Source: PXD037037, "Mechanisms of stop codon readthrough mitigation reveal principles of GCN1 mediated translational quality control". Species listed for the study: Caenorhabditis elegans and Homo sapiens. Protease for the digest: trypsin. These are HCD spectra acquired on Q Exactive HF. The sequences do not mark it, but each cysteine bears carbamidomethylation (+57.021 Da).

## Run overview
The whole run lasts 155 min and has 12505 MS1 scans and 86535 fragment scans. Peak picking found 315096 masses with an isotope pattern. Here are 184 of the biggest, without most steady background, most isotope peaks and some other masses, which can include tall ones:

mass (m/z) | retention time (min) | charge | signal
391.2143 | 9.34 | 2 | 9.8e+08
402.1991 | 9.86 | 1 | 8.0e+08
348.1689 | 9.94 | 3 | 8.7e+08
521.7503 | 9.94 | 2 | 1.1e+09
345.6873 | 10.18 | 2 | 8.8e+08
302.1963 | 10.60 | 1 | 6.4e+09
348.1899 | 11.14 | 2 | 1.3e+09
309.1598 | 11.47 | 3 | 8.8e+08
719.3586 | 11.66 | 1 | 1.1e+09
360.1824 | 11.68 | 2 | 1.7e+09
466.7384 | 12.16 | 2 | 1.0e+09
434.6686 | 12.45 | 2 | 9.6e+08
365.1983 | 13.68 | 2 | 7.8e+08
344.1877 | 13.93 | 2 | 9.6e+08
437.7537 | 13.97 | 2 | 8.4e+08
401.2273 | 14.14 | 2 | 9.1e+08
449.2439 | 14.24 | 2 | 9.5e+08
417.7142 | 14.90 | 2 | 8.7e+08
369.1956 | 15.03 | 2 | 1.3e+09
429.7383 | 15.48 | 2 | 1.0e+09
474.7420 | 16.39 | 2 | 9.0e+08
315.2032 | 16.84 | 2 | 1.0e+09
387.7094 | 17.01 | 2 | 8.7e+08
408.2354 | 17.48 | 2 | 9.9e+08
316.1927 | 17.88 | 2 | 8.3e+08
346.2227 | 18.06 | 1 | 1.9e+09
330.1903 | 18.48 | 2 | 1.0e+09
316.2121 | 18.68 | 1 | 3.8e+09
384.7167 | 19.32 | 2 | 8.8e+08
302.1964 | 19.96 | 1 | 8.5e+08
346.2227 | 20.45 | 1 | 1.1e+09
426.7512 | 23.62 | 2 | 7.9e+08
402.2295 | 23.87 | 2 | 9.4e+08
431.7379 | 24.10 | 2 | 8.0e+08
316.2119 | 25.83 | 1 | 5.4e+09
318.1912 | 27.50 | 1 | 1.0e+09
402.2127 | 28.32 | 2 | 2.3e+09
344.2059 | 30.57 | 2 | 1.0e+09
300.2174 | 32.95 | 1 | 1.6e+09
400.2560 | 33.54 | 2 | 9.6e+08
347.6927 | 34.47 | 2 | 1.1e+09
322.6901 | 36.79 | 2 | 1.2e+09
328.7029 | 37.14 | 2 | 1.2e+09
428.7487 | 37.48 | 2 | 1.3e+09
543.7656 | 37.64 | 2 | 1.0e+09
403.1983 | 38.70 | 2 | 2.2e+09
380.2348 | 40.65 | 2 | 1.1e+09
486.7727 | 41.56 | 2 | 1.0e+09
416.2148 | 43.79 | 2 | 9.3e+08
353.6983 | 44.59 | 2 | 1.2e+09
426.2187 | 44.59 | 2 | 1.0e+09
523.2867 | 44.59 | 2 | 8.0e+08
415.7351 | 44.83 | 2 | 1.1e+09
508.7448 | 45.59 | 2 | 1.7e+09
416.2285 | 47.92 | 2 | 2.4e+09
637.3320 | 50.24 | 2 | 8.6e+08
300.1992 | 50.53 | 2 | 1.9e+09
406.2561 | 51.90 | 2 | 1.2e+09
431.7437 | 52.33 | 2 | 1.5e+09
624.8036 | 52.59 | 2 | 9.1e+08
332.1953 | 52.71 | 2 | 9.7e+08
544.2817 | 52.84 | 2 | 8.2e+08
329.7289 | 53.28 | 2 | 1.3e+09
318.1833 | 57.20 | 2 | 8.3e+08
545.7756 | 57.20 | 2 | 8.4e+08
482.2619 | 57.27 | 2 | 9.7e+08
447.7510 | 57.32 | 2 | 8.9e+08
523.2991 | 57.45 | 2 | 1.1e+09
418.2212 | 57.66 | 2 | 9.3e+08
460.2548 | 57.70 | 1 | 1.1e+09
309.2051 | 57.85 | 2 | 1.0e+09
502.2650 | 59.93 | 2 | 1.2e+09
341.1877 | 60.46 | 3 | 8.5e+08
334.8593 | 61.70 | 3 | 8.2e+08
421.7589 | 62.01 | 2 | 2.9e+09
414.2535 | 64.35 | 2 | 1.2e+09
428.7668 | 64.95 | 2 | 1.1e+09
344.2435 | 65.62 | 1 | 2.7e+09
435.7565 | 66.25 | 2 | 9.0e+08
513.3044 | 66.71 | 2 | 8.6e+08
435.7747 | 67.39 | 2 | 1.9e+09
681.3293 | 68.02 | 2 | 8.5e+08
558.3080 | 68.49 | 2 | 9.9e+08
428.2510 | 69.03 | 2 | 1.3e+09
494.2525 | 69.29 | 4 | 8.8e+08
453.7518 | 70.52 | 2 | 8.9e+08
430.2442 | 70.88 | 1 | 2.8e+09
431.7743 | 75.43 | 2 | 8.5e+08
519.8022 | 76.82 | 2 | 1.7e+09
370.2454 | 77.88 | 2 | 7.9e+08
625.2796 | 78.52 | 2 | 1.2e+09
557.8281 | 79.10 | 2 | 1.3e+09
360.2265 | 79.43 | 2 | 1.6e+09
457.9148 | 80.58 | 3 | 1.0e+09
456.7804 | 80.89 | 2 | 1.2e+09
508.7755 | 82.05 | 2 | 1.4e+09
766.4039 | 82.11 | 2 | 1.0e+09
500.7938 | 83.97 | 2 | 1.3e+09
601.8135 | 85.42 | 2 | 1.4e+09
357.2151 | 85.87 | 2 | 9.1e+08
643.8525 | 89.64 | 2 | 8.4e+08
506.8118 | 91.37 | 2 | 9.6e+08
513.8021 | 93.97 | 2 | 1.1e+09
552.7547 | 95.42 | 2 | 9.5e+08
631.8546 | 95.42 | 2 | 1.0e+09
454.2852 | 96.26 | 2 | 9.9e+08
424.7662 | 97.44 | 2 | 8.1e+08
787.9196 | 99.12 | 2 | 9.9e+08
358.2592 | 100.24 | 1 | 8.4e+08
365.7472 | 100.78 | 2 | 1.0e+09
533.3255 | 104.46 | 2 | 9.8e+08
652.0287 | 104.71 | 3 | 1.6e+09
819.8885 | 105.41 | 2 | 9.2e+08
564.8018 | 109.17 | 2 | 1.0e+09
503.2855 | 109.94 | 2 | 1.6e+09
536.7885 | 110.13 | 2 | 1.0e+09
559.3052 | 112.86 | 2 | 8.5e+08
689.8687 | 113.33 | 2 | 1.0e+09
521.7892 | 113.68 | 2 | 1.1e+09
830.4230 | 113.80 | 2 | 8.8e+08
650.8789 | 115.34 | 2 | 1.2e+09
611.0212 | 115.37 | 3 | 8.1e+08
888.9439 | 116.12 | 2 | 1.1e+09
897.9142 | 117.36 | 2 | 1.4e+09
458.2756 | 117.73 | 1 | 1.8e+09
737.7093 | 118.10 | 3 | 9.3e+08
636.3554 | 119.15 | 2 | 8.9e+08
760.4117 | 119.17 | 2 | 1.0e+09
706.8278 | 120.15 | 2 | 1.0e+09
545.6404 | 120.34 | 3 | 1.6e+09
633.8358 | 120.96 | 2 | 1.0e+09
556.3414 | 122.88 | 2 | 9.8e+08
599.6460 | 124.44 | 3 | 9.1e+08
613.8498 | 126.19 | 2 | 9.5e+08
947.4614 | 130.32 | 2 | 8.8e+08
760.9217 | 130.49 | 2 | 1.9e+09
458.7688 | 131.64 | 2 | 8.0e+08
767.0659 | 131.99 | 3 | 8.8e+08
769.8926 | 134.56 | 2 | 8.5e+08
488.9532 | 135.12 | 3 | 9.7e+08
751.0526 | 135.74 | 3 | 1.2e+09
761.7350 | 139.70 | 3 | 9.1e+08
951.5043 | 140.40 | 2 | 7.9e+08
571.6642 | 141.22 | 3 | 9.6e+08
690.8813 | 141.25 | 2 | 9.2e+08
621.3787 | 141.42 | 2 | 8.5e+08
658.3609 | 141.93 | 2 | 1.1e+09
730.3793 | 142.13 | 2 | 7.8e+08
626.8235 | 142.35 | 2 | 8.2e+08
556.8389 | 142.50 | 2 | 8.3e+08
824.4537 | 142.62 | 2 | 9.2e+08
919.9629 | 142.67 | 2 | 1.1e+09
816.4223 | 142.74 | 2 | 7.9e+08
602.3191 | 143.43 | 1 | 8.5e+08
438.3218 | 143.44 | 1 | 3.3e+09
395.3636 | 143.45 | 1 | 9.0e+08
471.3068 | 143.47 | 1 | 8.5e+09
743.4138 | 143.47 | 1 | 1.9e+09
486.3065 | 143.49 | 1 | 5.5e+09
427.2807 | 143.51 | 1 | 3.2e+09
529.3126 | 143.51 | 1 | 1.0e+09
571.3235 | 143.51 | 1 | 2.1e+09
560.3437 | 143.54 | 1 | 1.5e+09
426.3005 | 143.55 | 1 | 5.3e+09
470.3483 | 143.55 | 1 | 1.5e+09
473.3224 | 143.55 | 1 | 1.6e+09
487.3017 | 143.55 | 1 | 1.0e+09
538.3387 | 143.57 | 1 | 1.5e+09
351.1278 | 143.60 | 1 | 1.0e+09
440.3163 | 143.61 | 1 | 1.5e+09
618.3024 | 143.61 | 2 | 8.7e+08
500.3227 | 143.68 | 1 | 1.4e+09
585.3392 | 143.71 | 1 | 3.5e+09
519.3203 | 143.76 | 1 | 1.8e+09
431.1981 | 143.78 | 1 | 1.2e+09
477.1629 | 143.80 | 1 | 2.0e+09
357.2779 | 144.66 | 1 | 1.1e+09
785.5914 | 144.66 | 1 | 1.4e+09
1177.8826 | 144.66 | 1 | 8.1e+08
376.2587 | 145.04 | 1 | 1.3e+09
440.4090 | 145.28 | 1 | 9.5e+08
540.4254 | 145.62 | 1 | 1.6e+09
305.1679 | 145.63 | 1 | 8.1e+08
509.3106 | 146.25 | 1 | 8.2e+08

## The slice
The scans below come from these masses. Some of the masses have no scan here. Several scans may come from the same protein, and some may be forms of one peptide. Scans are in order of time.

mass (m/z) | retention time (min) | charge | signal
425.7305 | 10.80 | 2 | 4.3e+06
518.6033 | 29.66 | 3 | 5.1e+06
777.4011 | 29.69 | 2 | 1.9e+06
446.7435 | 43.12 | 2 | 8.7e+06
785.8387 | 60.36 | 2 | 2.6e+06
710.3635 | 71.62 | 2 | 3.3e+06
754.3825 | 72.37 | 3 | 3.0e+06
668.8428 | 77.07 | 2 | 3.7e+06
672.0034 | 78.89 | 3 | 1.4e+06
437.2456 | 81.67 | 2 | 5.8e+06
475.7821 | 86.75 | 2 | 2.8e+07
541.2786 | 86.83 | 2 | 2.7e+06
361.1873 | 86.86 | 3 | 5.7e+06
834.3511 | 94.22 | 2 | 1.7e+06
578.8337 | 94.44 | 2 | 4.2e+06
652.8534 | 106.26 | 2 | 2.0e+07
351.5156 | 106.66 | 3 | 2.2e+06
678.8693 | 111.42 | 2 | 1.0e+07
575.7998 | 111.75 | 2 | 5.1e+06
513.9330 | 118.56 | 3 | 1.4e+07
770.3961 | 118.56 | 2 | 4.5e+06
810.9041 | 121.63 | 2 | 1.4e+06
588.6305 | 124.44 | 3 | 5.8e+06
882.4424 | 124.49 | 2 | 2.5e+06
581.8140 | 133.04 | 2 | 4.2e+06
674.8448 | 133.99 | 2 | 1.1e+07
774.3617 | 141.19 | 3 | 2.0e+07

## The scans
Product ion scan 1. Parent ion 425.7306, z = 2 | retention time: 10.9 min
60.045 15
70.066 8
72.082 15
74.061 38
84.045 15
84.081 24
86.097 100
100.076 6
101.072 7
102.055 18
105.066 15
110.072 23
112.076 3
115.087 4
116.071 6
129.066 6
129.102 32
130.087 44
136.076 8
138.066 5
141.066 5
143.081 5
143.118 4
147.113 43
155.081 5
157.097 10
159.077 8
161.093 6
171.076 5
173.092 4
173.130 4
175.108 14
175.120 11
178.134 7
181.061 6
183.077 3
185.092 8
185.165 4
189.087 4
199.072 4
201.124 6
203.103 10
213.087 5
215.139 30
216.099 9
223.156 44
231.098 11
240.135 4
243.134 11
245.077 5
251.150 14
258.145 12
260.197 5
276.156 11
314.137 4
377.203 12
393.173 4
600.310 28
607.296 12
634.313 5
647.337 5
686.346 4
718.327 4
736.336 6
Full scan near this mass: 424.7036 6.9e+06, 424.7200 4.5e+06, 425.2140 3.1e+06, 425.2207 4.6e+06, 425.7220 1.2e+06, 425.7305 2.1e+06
Marked peaks: no ion series assigned
Sequences that fit: no reliable match

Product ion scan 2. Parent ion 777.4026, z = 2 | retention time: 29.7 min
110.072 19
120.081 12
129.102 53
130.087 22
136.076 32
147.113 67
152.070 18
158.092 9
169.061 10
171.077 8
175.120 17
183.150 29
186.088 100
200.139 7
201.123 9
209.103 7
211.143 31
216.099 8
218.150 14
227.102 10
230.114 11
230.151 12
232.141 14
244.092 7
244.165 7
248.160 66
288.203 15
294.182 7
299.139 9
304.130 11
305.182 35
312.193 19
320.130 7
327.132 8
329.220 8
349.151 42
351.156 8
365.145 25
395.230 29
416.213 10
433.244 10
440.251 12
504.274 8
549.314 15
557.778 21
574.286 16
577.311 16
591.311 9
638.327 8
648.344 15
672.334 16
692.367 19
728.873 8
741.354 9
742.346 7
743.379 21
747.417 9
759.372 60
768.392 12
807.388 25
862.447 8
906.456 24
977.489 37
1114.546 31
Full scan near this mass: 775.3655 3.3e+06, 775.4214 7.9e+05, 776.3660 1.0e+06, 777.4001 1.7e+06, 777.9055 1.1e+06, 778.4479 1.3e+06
Marked peaks: 147.113 (y1+), 218.150 (y2+), 305.182 (y3+), 433.244 (y4+), 504.274 (y5+), 591.311 (y6+), 692.367 (y7+), 807.388 (y8+), 906.456 (y9+), 977.489 (y10+), 1114.546 (y11+), 557.778 (y11++), 672.334 (y13++), 728.873 (y14++), 211.143 (b2+), 312.193 (b3+), 440.251 (b4+), 577.311 (b5+), 648.344 (b6+), 747.417 (b7+), 862.447 (b8+), 129.102 (y1-H2O+), 130.087 (y1-NH3+), 200.139 (y2-H2O+), 201.123 (y2-NH3+), 416.213 (y4-NH3+), 574.286 (y6-NH3+), 294.182 (b3-H2O+), 183.150 (a2+), 549.314 (a5+), 768.392 (precursor-H2O++), 209.103 (internal-HA), 216.099 (internal-QS), 230.114 (internal-TQ), 110.072 (imm H)
Sequences that fit:
#1 PLTQHAVDTSAQSAK | 99%
Protein: RRM domain-containing protein (hrpc-1, Q9TZI2)

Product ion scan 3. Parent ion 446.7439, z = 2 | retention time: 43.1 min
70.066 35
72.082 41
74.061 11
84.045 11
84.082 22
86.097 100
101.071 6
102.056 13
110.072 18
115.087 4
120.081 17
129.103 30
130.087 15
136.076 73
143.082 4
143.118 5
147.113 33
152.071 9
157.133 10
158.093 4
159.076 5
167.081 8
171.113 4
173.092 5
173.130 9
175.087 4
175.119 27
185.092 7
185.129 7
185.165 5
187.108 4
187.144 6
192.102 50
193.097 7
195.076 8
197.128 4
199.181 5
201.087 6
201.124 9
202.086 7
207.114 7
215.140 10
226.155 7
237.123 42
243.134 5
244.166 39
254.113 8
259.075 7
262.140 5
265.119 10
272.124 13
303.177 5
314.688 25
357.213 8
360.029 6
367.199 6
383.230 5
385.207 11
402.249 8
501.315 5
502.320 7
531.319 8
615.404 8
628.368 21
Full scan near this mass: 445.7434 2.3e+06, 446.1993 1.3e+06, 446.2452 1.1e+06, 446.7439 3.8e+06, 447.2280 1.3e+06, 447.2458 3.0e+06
Marked peaks: 147.113 (y1+), 244.166 (y2+), 531.319 (y5+), 628.368 (y6+), 314.688 (y6++), 265.119 (b2+), 129.103 (y1-H2O+), 130.087 (y1-NH3+), 226.155 (y2-H2O+), 237.123 (a2+), 167.081 (internal-PS-H2O), 173.130 (internal-SL-CO), 185.092 (internal-PS), 201.124 (internal-SL), 254.113 (internal-PSS-H2O), 272.124 (internal-PSS), 385.207 (internal-PSSL), 70.066 (imm P), 74.061 (imm T), 84.082 (imm K-NH3), 86.097 (imm L/I), 136.076 (imm Y)
Sequences that fit:
#1 YTPSSLPK | 90%
Protein: Nose resistant to fluoxetine protein 5 (nrf-5, Q93796)

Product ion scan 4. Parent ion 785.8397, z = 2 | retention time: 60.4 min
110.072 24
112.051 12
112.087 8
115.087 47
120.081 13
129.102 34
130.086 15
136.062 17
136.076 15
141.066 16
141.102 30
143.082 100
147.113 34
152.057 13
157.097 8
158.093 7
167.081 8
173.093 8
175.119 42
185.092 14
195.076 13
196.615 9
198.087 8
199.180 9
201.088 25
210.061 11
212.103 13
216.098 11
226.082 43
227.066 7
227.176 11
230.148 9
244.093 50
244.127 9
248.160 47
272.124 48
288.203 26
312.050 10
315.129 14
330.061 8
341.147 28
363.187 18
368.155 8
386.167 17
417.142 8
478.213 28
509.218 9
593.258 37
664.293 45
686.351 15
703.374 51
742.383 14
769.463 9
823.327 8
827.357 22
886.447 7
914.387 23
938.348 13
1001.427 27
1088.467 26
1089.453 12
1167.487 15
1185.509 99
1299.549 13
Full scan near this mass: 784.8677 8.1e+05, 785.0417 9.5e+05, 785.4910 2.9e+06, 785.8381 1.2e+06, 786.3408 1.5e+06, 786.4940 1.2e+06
Marked peaks: 147.113 (y1+), 248.160 (y2+), 363.187 (y3+), 478.213 (y4+), 664.293 (y5+), 827.357 (y6+), 914.387 (y7+), 1001.427 (y8+), 1185.509 (y10+), 593.258 (y10++), 1299.549 (y11+), 143.082 (b2+), 272.124 (b3+), 386.167 (b4+), 129.102 (y1-H2O+), 130.086 (y1-NH3+), 230.148 (y2-H2O+), 1167.487 (y10-H2O+), 368.155 (b4-H2O+), 115.087 (a2+), 244.127 (a3+), 157.097 (internal-PS-CO), 167.081 (internal-PS-H2O), 173.093 (internal-AE-CO), 185.092 (internal-PS), 201.088 (internal-AE), 212.103 (internal-NP), 216.098 (internal-EN-CO), 226.082 (internal-EN-H2O), 244.093 (internal-EN), 315.129 (internal-AEN), 341.147 (internal-ENP), 417.142 (internal-WDD), 136.076 (imm Y)
Sequences that fit:
#1 AAENPSSSYWDDTK | 99%
Protein: Kinetochore protein ndc-80 (ndc-80, Q17635)

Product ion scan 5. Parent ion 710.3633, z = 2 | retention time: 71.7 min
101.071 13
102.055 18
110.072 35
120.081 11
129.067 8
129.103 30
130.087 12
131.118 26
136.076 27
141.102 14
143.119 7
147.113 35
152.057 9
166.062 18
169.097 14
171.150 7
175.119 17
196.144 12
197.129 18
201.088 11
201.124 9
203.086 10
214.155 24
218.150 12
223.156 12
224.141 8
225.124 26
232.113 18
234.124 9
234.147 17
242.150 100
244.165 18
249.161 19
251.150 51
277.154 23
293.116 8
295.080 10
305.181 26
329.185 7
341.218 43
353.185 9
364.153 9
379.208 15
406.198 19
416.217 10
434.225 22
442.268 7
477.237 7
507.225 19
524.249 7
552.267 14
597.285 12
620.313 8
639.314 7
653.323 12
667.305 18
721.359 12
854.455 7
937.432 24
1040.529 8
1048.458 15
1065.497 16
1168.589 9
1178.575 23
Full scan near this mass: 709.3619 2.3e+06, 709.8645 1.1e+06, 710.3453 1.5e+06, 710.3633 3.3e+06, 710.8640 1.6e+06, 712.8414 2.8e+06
Marked peaks: 147.113 (y1+), 218.150 (y2+), 507.225 (y4+), 620.313 (y5+), 721.359 (y6+), 937.432 (y8+), 1065.497 (y9+), 1178.575 (y10+), 242.150 (b2+), 129.103 (y1-H2O+), 130.087 (y1-NH3+), 201.124 (y2-NH3+), 329.185 (y3-H2O+), 1048.458 (y9-NH3+), 524.249 (y9-H2O++), 224.141 (b2-H2O+), 225.124 (b2-NH3+), 214.155 (a2+), 101.071 (imm Q), 102.055 (imm E)
Sequences that fit:
#1 IQIQSETLCEAK | 99%
Protein: Kinetochore protein ndc-80 (ndc-80, Q17635)

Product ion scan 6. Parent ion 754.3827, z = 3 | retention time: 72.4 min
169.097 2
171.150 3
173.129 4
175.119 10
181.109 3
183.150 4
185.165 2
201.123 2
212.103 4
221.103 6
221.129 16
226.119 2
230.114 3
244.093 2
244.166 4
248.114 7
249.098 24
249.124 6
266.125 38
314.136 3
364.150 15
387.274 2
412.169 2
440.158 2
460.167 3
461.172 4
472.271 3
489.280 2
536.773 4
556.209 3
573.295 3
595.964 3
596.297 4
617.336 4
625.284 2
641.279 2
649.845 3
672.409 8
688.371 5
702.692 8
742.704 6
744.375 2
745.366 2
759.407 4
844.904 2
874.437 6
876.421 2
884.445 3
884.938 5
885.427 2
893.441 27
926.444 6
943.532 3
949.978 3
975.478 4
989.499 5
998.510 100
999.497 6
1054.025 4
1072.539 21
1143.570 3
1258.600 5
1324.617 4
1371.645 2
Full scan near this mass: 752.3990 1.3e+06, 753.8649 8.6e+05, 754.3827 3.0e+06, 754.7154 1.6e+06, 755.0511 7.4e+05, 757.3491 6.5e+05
Marked peaks: 175.119 (y1+), 387.274 (y3+), 672.409 (y6+), 943.532 (y8+), 472.271 (y8++), 573.295 (y10++), 744.375 (y13++), 844.904 (y15++), 893.441 (y16++), 949.978 (y17++), 998.510 (y18++), 266.125 (b2+), 1371.645 (y12-NH3+), 884.445 (y16-H2O++), 884.938 (y16-NH3++), 989.499 (y18-H2O++), 1054.025 (y19-NH3++), 248.114 (b2-H2O+), 249.098 (b2-NH3+), 226.119 (internal-QP), 244.093 (internal-NE)
Sequences that fit:
#1 HQPIPSNVNESDRDGVELVR | 99%
Protein: Transmembrane protein (CELE_T22E5.6, Q22684)

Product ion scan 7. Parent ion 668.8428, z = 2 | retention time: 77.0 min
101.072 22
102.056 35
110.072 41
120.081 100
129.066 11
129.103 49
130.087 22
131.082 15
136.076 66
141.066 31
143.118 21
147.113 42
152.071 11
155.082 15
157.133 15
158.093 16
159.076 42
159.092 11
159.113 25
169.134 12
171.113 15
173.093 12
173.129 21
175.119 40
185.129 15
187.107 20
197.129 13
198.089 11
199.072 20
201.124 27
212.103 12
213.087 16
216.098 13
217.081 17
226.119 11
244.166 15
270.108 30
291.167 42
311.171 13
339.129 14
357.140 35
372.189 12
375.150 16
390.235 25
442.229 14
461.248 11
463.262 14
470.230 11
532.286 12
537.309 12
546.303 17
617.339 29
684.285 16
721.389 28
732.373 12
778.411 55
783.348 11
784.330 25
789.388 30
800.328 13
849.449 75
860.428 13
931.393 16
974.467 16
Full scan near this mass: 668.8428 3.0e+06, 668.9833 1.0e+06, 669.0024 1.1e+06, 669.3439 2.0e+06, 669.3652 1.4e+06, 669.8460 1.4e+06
Marked peaks: 147.113 (y1+), 291.167 (y3+), 390.235 (y4+), 537.309 (y5+), 721.389 (y7+), 778.411 (y8+), 849.449 (y9+), 159.076 (b2+), 375.150 (b4+), 129.103 (y1-H2O+), 130.087 (y1-NH3+), 141.066 (b2-H2O+), 270.108 (b3-H2O+), 357.140 (b4-H2O+), 470.230 (b5-H2O+), 131.082 (a2+), 226.119 (internal-AGP), 102.056 (imm E), 120.081 (imm F)
Sequences that fit:
#1 GTESIAGPSFVGSK | 99%
Protein: Cleavage stimulation factor (Q18907)

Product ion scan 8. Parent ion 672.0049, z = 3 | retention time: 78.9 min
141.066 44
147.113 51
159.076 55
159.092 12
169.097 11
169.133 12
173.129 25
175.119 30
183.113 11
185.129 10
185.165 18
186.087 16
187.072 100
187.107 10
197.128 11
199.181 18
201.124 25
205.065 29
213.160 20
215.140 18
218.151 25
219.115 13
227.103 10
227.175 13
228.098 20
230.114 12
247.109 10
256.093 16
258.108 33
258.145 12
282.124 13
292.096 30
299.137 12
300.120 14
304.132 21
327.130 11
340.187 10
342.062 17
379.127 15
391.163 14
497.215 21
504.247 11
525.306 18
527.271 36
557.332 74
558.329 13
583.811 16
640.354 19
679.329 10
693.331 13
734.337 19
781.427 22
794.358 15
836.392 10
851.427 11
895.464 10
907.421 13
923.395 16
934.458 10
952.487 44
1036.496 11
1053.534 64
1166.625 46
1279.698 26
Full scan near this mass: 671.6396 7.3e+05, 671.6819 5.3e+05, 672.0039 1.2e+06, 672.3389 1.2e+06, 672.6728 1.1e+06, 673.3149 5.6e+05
Marked peaks: 147.113 (y1+), 218.151 (y2+), 557.332 (y5+), 781.427 (y7+), 895.464 (y8+), 952.487 (y9+), 1053.534 (y10+), 527.271 (y10++), 1166.625 (y11+), 583.811 (y11++), 1279.698 (y12+), 640.354 (y12++), 187.072 (b2+), 258.108 (b3+), 934.458 (b19++), 201.124 (y2-NH3+), 1036.496 (y10-NH3+), 327.130 (b4-H2O+), 159.076 (a2+), 230.114 (a3+), 185.129 (internal-LA), 185.165 (internal-VL-CO), 197.128 (internal-LT-H2O), 199.181 (internal-LL-CO), 205.065 (internal-GM(+15.99)), 213.160 (internal-VL), 215.140 (internal-LT), 219.115 (internal-M(+15.99)V-CO), 227.103 (internal-PE), 227.175 (internal-LL), 247.109 (internal-M(+15.99)V), 292.096 (internal-SGM(+15.99)), 304.132 (internal-GM(+15.99)V), 340.187 (internal-PEL), 379.127 (internal-SSGM(+15.99)), 391.163 (internal-SGM(+15.99)V)
Sequences that fit:
#1 ADASSGM(+15.99)VLLTGNSHPELAK | 99%
Protein: Ribose-phosphate pyrophosphokinase N-terminal domain-containing protein (CELE_W04G3.5, Q23166)

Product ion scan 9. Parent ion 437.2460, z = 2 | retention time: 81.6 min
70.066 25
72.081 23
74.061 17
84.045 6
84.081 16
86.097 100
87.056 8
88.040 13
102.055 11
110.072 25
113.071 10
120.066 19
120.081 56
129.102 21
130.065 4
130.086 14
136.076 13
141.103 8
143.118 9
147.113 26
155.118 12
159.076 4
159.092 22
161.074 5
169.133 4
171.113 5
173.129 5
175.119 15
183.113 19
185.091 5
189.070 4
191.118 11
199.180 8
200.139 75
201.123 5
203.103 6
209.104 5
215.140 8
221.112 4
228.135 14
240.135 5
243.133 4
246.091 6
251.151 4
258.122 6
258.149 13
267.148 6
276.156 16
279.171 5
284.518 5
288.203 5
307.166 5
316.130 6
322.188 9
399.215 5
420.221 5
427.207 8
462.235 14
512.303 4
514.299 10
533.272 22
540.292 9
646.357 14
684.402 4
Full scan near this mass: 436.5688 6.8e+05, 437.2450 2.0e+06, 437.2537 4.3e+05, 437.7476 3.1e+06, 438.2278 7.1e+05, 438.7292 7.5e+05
Marked peaks: 147.113 (y1+), 276.156 (y2+), 462.235 (y3+), 533.272 (y4+), 646.357 (y5+), 228.135 (b2+), 129.102 (y1-H2O+), 130.086 (y1-NH3+), 258.149 (y2-H2O+), 87.056 (a1+), 200.139 (a2+), 84.045 (imm E-H2O), 84.081 (imm K-NH3), 86.097 (imm L/I), 102.055 (imm E), 159.092 (imm W)
Sequences that fit:
#1 NLIAWEK | 98%
Protein: Cleavage stimulation factor (Q18907)

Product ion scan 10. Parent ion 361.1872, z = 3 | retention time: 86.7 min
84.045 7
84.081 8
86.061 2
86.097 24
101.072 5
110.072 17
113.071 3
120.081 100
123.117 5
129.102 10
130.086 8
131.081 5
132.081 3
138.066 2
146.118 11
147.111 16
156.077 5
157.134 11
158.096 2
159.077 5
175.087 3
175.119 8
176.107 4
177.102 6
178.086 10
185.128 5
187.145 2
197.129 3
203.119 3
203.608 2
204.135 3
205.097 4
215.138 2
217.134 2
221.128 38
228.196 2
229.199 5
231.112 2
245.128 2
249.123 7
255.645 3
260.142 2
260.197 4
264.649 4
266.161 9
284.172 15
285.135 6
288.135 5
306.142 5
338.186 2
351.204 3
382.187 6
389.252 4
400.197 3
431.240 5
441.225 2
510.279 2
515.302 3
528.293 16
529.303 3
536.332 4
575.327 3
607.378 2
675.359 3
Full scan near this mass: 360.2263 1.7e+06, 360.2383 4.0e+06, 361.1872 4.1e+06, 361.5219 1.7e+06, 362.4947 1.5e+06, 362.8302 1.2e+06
Marked peaks: 147.111 (y1+), 284.172 (y2+), 431.240 (y3+), 528.293 (y4+), 264.649 (y4++), 675.359 (y5+), 338.186 (y5++), 249.123 (b2+), 306.142 (b3+), 129.102 (y1-H2O+), 130.086 (y1-NH3+), 266.161 (y2-H2O+), 510.279 (y4-H2O+), 231.112 (b2-H2O+), 288.135 (b3-H2O+), 221.128 (a2+), 131.081 (internal-GT-CO), 159.077 (internal-GT), 177.102 (internal-FG-CO), 205.097 (internal-FG), 217.134 (internal-FP-CO), 245.128 (internal-FP), 285.135 (internal-FH), 382.187 (internal-PFH), 84.081 (imm K-NH3), 110.072 (imm H), 120.081 (imm F)
Sequences that fit:
#1 TFGTFPFHK | 99%
Protein: Galectin (lec-12, Q5ZR27)

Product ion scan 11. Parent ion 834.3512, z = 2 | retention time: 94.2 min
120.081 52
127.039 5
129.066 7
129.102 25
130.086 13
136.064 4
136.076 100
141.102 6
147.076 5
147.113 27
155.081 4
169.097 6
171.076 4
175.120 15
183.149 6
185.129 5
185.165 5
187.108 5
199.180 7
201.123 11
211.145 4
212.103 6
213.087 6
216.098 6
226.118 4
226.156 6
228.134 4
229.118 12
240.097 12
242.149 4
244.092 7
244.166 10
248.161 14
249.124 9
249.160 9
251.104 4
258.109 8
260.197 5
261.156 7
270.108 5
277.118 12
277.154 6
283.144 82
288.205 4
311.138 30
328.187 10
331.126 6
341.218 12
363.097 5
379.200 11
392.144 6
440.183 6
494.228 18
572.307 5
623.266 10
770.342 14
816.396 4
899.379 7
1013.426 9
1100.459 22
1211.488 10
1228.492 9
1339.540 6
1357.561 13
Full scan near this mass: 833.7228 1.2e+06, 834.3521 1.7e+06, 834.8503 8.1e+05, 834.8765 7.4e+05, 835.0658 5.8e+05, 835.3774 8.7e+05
Marked peaks: 147.113 (y1+), 248.161 (y2+), 379.200 (y3+), 494.228 (y4+), 623.266 (y5+), 770.342 (y6+), 899.379 (y7+), 1013.426 (y8+), 1100.459 (y9+), 1357.561 (y11+), 311.138 (b2+), 440.183 (b3+), 129.102 (y1-H2O+), 130.086 (y1-NH3+), 1211.488 (y10-NH3+), 1339.540 (y11-H2O+), 283.144 (a2+), 216.098 (internal-QS), 240.097 (internal-EQ-H2O), 244.092 (internal-NE), 249.124 (internal-FE-CO), 258.109 (internal-EQ), 277.118 (internal-FE), 331.126 (internal-SNE), 392.144 (internal-FED), 120.081 (imm F), 136.076 (imm Y)
Sequences that fit:
#1 YFEQSNEFEDMTK | 99%
Protein: Kinetochore protein ndc-80 (ndc-80, Q17635)

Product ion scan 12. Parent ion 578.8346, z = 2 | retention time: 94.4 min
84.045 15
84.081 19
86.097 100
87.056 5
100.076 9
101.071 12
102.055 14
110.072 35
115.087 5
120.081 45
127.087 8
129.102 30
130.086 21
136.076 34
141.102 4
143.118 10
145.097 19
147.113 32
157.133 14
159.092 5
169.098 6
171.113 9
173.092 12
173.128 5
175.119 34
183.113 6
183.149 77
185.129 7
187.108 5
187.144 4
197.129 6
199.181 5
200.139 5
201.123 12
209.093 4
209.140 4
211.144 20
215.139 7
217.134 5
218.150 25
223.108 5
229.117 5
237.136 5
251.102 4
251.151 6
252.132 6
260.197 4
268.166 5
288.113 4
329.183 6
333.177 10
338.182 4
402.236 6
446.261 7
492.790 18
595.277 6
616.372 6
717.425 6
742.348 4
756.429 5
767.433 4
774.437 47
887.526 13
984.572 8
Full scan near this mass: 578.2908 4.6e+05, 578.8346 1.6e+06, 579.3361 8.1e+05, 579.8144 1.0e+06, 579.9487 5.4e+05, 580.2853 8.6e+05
Marked peaks: 147.113 (y1+), 218.150 (y2+), 446.261 (y4+), 201.123 (b2+), 329.183 (b3+), 129.102 (y1-H2O+), 130.086 (y1-NH3+), 200.139 (y2-H2O+), 183.113 (b2-H2O+), 173.128 (a2+), 84.045 (imm Q-NH3), 84.081 (imm K-NH3), 86.097 (imm L/I), 101.071 (imm Q)
Sequences that fit:
#1 TVQPIATDIAK | 80%
#2 other | 20%
Protein: Fork-head domain-containing protein (fkh-7, Q86MF0), if the peptide is right

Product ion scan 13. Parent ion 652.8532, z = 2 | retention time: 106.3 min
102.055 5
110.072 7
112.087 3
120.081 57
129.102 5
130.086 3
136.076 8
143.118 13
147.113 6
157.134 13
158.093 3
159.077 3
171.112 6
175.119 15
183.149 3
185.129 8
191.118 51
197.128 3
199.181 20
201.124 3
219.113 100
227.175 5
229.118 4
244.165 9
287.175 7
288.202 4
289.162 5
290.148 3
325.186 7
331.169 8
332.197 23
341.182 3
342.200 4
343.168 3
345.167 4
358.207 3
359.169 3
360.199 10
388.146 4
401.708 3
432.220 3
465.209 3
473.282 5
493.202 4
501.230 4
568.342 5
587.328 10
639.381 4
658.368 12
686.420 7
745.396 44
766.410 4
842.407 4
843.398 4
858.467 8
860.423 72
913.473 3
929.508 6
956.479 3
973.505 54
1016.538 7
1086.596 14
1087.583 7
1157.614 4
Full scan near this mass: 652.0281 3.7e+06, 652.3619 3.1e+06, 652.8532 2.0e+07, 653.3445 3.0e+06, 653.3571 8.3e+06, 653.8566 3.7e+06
Marked peaks: 175.119 (y1+), 289.162 (y2+), 360.199 (y3+), 473.282 (y4+), 587.328 (y5+), 658.368 (y6+), 745.396 (y7+), 860.423 (y8+), 973.505 (y9+), 1086.596 (y10+), 219.113 (b2+), 332.197 (b3+), 1016.538 (b10+), 158.093 (y1-NH3+), 842.407 (y8-H2O+), 843.398 (y8-NH3+), 956.479 (y9-NH3+), 191.118 (a2+), 157.134 (internal-AI-CO), 159.077 (internal-SA), 185.129 (internal-AI), 199.181 (internal-II-CO), 201.124 (internal-ID-CO), 227.175 (internal-II), 229.118 (internal-ID), 342.200 (internal-IID), 388.146 (internal-DSAN), 112.087 (imm R-NH3), 120.081 (imm F)
Sequences that fit:
#1 FAIIDSANIANR | 99%
Protein: Chromatin target of PRMT1 protein C-terminal domain-containing protein (aly-1, Q17561)
Probably co-isolated: AFASAGDGLVELR (2+, m/z 653.35): 288.202 (y2+), 290.148 (b3+), 686.420 (y6+), 858.467 (y8+), 929.508 (y9+)

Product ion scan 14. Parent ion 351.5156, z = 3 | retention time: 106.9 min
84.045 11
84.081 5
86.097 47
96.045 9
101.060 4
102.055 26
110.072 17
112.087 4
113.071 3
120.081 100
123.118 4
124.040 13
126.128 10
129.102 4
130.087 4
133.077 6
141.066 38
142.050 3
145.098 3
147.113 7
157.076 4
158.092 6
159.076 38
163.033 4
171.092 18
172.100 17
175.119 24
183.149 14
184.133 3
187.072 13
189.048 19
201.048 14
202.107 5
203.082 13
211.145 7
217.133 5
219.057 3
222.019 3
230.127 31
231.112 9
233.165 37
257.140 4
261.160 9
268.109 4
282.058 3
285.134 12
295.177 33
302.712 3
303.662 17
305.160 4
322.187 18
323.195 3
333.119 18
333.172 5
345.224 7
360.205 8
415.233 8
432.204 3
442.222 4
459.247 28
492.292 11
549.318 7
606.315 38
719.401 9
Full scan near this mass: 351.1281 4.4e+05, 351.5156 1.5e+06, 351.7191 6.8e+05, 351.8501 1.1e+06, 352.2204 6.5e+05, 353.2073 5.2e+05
Marked peaks: 175.119 (y1+), 322.187 (y2+), 459.247 (y3+), 230.127 (y3++), 606.315 (y4+), 303.662 (y4++), 719.401 (y5+), 360.205 (y5++), 187.072 (b2+), 158.092 (y1-NH3+), 305.160 (y2-NH3+), 442.222 (y3-NH3+), 159.076 (a2+), 233.165 (internal-FL-CO), 257.140 (internal-FH-CO), 261.160 (internal-FL), 285.134 (internal-FH), 432.204 (internal-FHF), 84.045 (imm E-H2O), 86.097 (imm L/I), 102.055 (imm E), 110.072 (imm H), 112.087 (imm R-NH3), 120.081 (imm F)
Sequences that fit:
#1 GEFLFHFR | 99%
Protein: Galectin (lec-12, Q5ZR27)

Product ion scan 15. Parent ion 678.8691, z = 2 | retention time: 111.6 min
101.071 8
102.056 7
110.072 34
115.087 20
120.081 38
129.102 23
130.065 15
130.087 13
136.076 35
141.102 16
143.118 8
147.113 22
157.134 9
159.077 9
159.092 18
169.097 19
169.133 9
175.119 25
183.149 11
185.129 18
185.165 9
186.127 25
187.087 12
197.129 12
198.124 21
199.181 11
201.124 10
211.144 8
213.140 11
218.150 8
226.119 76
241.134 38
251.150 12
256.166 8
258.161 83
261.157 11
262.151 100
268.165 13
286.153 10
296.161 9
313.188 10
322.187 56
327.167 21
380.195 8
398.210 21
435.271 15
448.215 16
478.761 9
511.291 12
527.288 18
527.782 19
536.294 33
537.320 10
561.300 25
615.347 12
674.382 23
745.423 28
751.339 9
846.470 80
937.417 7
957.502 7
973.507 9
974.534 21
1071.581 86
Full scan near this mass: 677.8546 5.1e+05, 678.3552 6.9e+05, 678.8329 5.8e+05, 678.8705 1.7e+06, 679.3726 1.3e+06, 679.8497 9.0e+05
Marked peaks: 175.119 (y1+), 262.151 (y2+), 448.215 (y4+), 561.300 (y5+), 674.382 (y6+), 745.423 (y7+), 846.470 (y8+), 974.534 (y9+), 1071.581 (y10+), 536.294 (y10++), 286.153 (b2+), 957.502 (y9-NH3+), 478.761 (y9-H2O++), 527.288 (y10-H2O++), 527.782 (y10-NH3++), 258.161 (a2+), 157.134 (internal-AL-CO), 169.133 (internal-VP-CO), 185.129 (internal-AL), 197.129 (internal-VP), 198.124 (internal-PQ-CO), 226.119 (internal-PQ), 327.167 (internal-PQT), 511.291 (internal-PQTAL), 101.071 (imm Q), 159.092 (imm W)
Sequences that fit:
#1 WVPQTALLADSR | 99%
Protein: glucuronosyltransferase (ugt-39, H2KZP8)

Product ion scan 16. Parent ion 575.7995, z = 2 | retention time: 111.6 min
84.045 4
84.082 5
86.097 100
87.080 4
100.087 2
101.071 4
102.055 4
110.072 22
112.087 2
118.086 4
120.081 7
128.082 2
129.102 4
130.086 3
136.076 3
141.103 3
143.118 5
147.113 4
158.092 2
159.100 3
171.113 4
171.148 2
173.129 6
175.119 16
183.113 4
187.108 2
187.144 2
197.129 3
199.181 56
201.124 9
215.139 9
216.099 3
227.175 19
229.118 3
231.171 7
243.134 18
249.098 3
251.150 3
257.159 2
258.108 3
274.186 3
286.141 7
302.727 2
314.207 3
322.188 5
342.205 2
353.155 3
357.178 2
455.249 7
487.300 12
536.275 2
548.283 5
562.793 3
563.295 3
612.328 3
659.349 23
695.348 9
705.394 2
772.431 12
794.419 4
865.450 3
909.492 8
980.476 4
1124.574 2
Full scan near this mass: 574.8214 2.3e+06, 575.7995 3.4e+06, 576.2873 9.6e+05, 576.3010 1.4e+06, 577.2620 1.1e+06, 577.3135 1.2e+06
Marked peaks: 175.119 (y1+), 322.188 (y2+), 548.283 (y4+), 695.348 (y5+), 794.419 (y6+), 865.450 (y7+), 980.476 (y8+), 171.113 (b2+), 286.141 (b3+), 357.178 (b4+), 158.092 (y1-NH3+), 143.118 (a2+), 84.045 (imm E-H2O), 102.055 (imm E), 112.087 (imm R-NH3), 120.081 (imm F)
Sequences that fit:
#1 VADAVFPEFR | 90%
Protein: ABC1 atypical kinase-like domain-containing protein (CELE_D2023.6, O17735)

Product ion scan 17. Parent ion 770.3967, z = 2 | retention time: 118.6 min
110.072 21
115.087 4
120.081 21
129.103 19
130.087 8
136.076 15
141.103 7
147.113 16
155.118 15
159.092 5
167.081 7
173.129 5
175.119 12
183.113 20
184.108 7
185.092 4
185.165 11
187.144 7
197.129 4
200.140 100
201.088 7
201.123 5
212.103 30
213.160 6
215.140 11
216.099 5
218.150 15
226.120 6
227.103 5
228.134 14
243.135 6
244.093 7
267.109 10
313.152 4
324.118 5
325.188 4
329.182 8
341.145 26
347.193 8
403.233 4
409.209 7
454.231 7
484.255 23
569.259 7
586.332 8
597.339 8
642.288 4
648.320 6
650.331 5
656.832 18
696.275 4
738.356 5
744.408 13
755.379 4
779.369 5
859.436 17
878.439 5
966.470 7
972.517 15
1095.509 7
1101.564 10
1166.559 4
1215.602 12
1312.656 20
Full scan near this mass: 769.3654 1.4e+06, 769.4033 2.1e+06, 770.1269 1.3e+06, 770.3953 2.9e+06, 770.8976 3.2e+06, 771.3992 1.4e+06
Marked peaks: 147.113 (y1+), 218.150 (y2+), 347.193 (y3+), 484.255 (y4+), 597.339 (y5+), 744.408 (y6+), 859.436 (y7+), 972.517 (y8+), 1101.564 (y9+), 1215.602 (y10+), 1312.656 (y11+), 656.832 (y11++), 228.134 (b2+), 325.188 (b3+), 129.103 (y1-H2O+), 130.087 (y1-NH3+), 201.123 (y2-NH3+), 329.182 (y3-H2O+), 648.320 (y11-NH3++), 200.140 (a2+), 184.108 (internal-PN-CO), 201.088 (internal-EA), 212.103 (internal-PN), 215.140 (internal-EL-CO), 216.099 (internal-NE-CO), 243.135 (internal-EL), 244.093 (internal-NE), 267.109 (internal-HE), 341.145 (internal-PNE), 454.231 (internal-LPNE), 569.259 (internal-PNELD), 110.072 (imm H), 120.081 (imm F)
Sequences that fit:
#1 NLPNELDFLHEAK | 99%
Protein: ABC1 atypical kinase-like domain-containing protein (CELE_D2023.6, O17735)

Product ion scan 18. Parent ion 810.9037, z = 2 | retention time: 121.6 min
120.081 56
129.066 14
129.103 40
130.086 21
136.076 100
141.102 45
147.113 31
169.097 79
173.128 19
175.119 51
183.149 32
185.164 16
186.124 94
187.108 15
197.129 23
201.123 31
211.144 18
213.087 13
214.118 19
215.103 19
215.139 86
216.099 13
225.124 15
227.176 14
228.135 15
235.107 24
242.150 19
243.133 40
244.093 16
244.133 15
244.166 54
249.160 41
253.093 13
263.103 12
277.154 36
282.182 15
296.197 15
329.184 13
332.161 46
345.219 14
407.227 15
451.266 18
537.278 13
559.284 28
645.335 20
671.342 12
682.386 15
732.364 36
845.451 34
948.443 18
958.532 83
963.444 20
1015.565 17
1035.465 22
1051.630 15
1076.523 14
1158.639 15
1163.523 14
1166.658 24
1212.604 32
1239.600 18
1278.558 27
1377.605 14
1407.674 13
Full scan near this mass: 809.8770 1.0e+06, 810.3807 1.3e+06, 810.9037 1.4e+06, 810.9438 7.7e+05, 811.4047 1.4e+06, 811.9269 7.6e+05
Marked peaks: 147.113 (y1+), 244.166 (y2+), 407.227 (y3+), 671.342 (y5+), 963.444 (y7+), 1076.523 (y8+), 1239.600 (y9+), 1407.674 (y11+), 214.118 (b2+), 129.103 (y1-H2O+), 130.086 (y1-NH3+), 186.124 (a2+), 332.161 (internal-PAY), 136.076 (imm Y)
Sequences that fit:
#1 NVPAYLYEYTYPK | 99%
Protein: Carboxylesterase type B domain-containing protein (cest-4, O45083)

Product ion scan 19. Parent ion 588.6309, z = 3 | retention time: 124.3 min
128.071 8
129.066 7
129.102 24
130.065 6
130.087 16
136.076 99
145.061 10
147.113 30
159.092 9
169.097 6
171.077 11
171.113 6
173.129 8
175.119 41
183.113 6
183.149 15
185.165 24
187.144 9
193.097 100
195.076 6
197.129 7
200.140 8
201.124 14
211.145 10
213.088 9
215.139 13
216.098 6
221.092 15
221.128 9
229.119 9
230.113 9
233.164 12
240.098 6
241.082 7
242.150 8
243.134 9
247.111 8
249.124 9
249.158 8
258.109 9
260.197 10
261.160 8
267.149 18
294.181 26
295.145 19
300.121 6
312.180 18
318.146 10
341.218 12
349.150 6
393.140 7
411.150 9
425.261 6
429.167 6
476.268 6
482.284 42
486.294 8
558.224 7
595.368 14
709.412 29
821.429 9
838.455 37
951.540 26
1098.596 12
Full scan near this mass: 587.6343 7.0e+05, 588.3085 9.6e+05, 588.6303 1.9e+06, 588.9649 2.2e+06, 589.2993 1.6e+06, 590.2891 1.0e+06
Marked peaks: 175.119 (y1+), 312.180 (y2+), 425.261 (y3+), 482.284 (y4+), 595.368 (y5+), 709.412 (y6+), 838.455 (y7+), 951.540 (y8+), 476.268 (y8++), 1098.596 (y9+), 221.092 (b2+), 349.150 (b3+), 821.429 (y7-NH3+), 193.097 (a2+), 171.113 (internal-LG), 215.139 (internal-LE-CO), 221.128 (internal-TF-CO), 230.113 (internal-QE-CO), 233.164 (internal-FL-CO), 240.098 (internal-QE-H2O), 243.134 (internal-LE), 249.124 (internal-TF), 258.109 (internal-QE), 261.160 (internal-FL), 136.076 (imm Y)
Sequences that fit:
#1 GYQESTFLENLGIHR | 99%
Protein: Galactosylgalactosylxylosylprotein 3-beta-glucuronosyltransferase sqv-8 (sqv-8, Q09363)

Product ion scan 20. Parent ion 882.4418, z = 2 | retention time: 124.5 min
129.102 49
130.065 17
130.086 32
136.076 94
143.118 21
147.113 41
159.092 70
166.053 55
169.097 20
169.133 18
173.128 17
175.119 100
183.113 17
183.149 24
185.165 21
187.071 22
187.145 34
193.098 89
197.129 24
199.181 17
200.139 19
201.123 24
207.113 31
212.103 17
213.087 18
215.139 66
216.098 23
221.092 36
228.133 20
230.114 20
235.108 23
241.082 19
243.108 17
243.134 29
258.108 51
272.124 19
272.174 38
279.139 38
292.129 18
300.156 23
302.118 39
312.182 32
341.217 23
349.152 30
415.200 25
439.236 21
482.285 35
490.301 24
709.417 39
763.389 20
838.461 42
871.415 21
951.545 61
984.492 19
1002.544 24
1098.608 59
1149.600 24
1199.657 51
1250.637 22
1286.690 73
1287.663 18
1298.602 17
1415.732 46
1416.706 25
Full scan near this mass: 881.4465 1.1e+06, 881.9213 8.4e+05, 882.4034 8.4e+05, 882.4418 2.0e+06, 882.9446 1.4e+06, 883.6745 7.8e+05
Same neutral mass as scan 19, in a different charge state and at about the same time. The peaks in common include that scan's b3+, y1+, y2+, y4+, y6+, y7+, y8+ and y9+.
Marked peaks: 175.119 (y1+), 312.182 (y2+), 482.285 (y4+), 709.417 (y6+), 838.461 (y7+), 951.545 (y8+), 1098.608 (y9+), 1199.657 (y10+), 1286.690 (y11+), 1415.732 (y12+), 221.092 (b2+), 349.152 (b3+), 763.389 (y13-H2O++), 193.098 (a2+), 136.076 (imm Y)
Sequences that fit:
#1 GYQESTFLENLGIHR | 99%
Protein: Galactosylgalactosylxylosylprotein 3-beta-glucuronosyltransferase sqv-8 (sqv-8, Q09363)

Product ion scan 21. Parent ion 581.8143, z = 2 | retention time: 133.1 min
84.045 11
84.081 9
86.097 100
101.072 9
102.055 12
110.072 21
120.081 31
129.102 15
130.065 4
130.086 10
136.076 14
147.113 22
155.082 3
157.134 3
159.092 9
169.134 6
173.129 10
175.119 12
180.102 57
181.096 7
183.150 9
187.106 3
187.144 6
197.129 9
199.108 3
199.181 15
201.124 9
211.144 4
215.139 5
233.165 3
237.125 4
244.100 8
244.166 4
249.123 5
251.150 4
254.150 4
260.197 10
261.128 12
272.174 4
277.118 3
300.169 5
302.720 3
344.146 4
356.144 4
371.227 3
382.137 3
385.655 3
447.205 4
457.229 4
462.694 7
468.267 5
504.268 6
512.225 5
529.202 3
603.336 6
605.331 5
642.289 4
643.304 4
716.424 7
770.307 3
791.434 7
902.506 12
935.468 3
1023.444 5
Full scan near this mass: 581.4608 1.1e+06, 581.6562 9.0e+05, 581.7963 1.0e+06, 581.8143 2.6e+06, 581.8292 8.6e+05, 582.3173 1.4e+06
Marked peaks: 147.113 (y1+), 260.197 (y2+), 504.268 (y4+), 603.336 (y5+), 716.424 (y6+), 902.506 (y7+), 261.128 (b2+), 447.205 (b3+), 129.102 (y1-H2O+), 130.086 (y1-NH3+), 371.227 (y3-H2O+), 197.129 (b2-CH4SO+), 344.146 (internal-VDE), 457.229 (internal-LVDE), 84.045 (imm E-H2O), 84.081 (imm K-NH3), 86.097 (imm L/I), 102.055 (imm E), 159.092 (imm W)
Sequences that fit:
#1 LM(+15.99)WLVDEIK | 99%
Protein: ABC1 atypical kinase-like domain-containing protein (CELE_D2023.6, O17735)

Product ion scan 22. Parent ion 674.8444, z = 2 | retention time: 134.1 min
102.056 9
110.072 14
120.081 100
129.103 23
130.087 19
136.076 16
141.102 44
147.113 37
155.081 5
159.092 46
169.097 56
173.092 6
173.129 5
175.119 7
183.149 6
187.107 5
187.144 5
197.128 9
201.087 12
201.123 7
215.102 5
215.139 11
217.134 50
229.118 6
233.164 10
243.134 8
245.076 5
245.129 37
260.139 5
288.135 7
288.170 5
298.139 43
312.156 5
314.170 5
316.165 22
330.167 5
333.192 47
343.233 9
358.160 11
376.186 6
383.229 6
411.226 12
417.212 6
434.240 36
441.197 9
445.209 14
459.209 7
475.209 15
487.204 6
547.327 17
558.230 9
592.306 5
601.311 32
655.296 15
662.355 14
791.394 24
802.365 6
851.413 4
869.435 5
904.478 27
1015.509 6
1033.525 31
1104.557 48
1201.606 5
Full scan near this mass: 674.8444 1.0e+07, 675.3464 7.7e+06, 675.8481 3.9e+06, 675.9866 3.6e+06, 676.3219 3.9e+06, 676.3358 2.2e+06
Marked peaks: 147.113 (y1+), 333.192 (y2+), 434.240 (y3+), 547.327 (y4+), 662.355 (y5+), 791.394 (y6+), 904.478 (y7+), 1033.525 (y8+), 1104.557 (y9+), 1201.606 (y10+), 601.311 (y10++), 245.129 (b2+), 316.165 (b3+), 445.209 (b4+), 802.365 (b7+), 129.103 (y1-H2O+), 130.087 (y1-NH3+), 417.212 (y3-NH3+), 1015.509 (y8-H2O+), 592.306 (y10-H2O++), 217.134 (a2+), 288.170 (a3+), 141.102 (internal-PA-CO), 169.097 (internal-PA), 173.092 (internal-AE-CO), 187.144 (internal-IT-CO), 197.128 (internal-IT-H2O), 201.087 (internal-AE), 201.123 (internal-DI-CO), 215.139 (internal-IT), 229.118 (internal-DI), 243.134 (internal-EI), 245.076 (internal-ED), 260.139 (internal-TW-CO), 288.135 (internal-TW), 298.139 (internal-PAE), 312.156 (internal-DIT-H2O), 314.170 (internal-AEI), 330.167 (internal-DIT), 358.160 (internal-IED), 411.226 (internal-PAEI), 459.209 (internal-EDIT), 487.204 (internal-EIED), 655.296 (internal-PAEIED), 102.056 (imm E), 120.081 (imm F), 159.092 (imm W)
Sequences that fit:
#1 FPAEIEDITWK | 99%
Protein: CS domain-containing protein (CELE_Y73B6BL.27, Q9GUE9)

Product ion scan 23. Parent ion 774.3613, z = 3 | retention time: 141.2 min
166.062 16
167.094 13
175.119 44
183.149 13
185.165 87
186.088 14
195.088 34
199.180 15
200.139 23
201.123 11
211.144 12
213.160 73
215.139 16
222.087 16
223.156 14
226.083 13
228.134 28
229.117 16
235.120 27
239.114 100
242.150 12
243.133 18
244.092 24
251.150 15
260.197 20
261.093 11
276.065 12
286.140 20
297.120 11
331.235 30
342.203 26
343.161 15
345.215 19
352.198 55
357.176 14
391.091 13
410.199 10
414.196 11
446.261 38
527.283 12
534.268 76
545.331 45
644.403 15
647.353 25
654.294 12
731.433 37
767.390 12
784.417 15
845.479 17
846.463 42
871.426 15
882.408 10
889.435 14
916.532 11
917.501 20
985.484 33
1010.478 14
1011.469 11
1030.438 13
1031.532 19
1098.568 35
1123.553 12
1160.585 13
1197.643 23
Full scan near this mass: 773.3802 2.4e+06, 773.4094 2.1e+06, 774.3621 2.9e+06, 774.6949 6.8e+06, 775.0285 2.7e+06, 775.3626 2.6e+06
Marked peaks: no ion series assigned
Sequences that fit: none found
Some peaks fit a peptide that may have been co-isolated: VLEAGGLDCDMENANSVVDALK (3+, m/z 774.03): 213.160 (b2+), 260.197 (y2+), 331.235 (y3+), 342.203 (b3+), 446.261 (y4+), 527.283 (b6+), 545.331 (y5+), 731.433 (y7+), 845.479 (y8+)

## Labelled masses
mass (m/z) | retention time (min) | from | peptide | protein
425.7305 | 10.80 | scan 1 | not assigned | -
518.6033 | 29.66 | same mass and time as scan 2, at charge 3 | PLTQHAVDTSAQSAK | hrpc-1
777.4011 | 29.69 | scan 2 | PLTQHAVDTSAQSAK | hrpc-1
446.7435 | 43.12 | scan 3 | YTPSSLPK | nrf-5
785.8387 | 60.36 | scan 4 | AAENPSSSYWDDTK | ndc-80
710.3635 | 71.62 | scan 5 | IQIQSETLCEAK | ndc-80
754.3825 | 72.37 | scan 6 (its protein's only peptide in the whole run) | HQPIPSNVNESDRDGVELVR | Transmembrane protein (Q22684) (rests on one peptide)
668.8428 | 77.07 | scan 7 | GTESIAGPSFVGSK | Cleavage stimulation factor (Q18907)
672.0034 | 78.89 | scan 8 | ADASSGM(+15.99)VLLTGNSHPELAK | Ribose-phosphate pyrophosphokinase N-terminal domain-containing protein (Q23166)
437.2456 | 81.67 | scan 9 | NLIAWEK | Cleavage stimulation factor (Q18907)
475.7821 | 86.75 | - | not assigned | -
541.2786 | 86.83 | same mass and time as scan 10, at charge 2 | TFGTFPFHK | lec-12
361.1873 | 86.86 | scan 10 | TFGTFPFHK | lec-12
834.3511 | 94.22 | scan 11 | YFEQSNEFEDMTK | ndc-80
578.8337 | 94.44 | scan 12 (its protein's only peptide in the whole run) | TVQPIATDIAK (uncertain) | fkh-7, if the peptide is right (rests on one peptide)
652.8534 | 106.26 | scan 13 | FAIIDSANIANR | aly-1
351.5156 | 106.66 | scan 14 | GEFLFHFR | lec-12
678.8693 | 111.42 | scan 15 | WVPQTALLADSR | ugt-39
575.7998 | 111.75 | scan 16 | VADAVFPEFR | ABC1 atypical kinase-like domain-containing protein (O17735)
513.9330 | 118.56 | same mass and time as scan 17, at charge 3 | NLPNELDFLHEAK | ABC1 atypical kinase-like domain-containing protein (O17735)
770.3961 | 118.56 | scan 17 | NLPNELDFLHEAK | ABC1 atypical kinase-like domain-containing protein (O17735)
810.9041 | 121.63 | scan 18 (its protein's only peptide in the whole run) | NVPAYLYEYTYPK | cest-4 (rests on one peptide)
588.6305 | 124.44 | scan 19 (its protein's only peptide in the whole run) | GYQESTFLENLGIHR | sqv-8 (rests on one peptide)
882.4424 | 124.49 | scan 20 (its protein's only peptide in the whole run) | GYQESTFLENLGIHR | sqv-8 (rests on one peptide)
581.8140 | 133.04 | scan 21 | LM(+15.99)WLVDEIK | ABC1 atypical kinase-like domain-containing protein (O17735)
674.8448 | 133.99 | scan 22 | FPAEIEDITWK | CS domain-containing protein (Q9GUE9)
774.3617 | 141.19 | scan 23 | not assigned | -

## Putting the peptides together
- Scans 4, 5 and 11: 3 peptides of Kinetochore protein ndc-80 (ndc-80, Q17635). These scans cover residues 218-231, 237-249 and 469-480 of its 590 residues.
- Scans 7 and 9: 2 peptides of Cleavage stimulation factor (Q18907). These scans cover residues 242-248 and 542-555 of its 735 residues.
- Scans 10 and 14: 2 peptides of Galectin (lec-12, Q5ZR27). These scans cover residues 238-245 and 276-284 of its 340 residues.
- Scans 16, 17 and 21: 3 peptides of ABC1 atypical kinase-like domain-containing protein (CELE_D2023.6, O17735). These scans cover residues 206-224 and 226-238 of its 512 residues.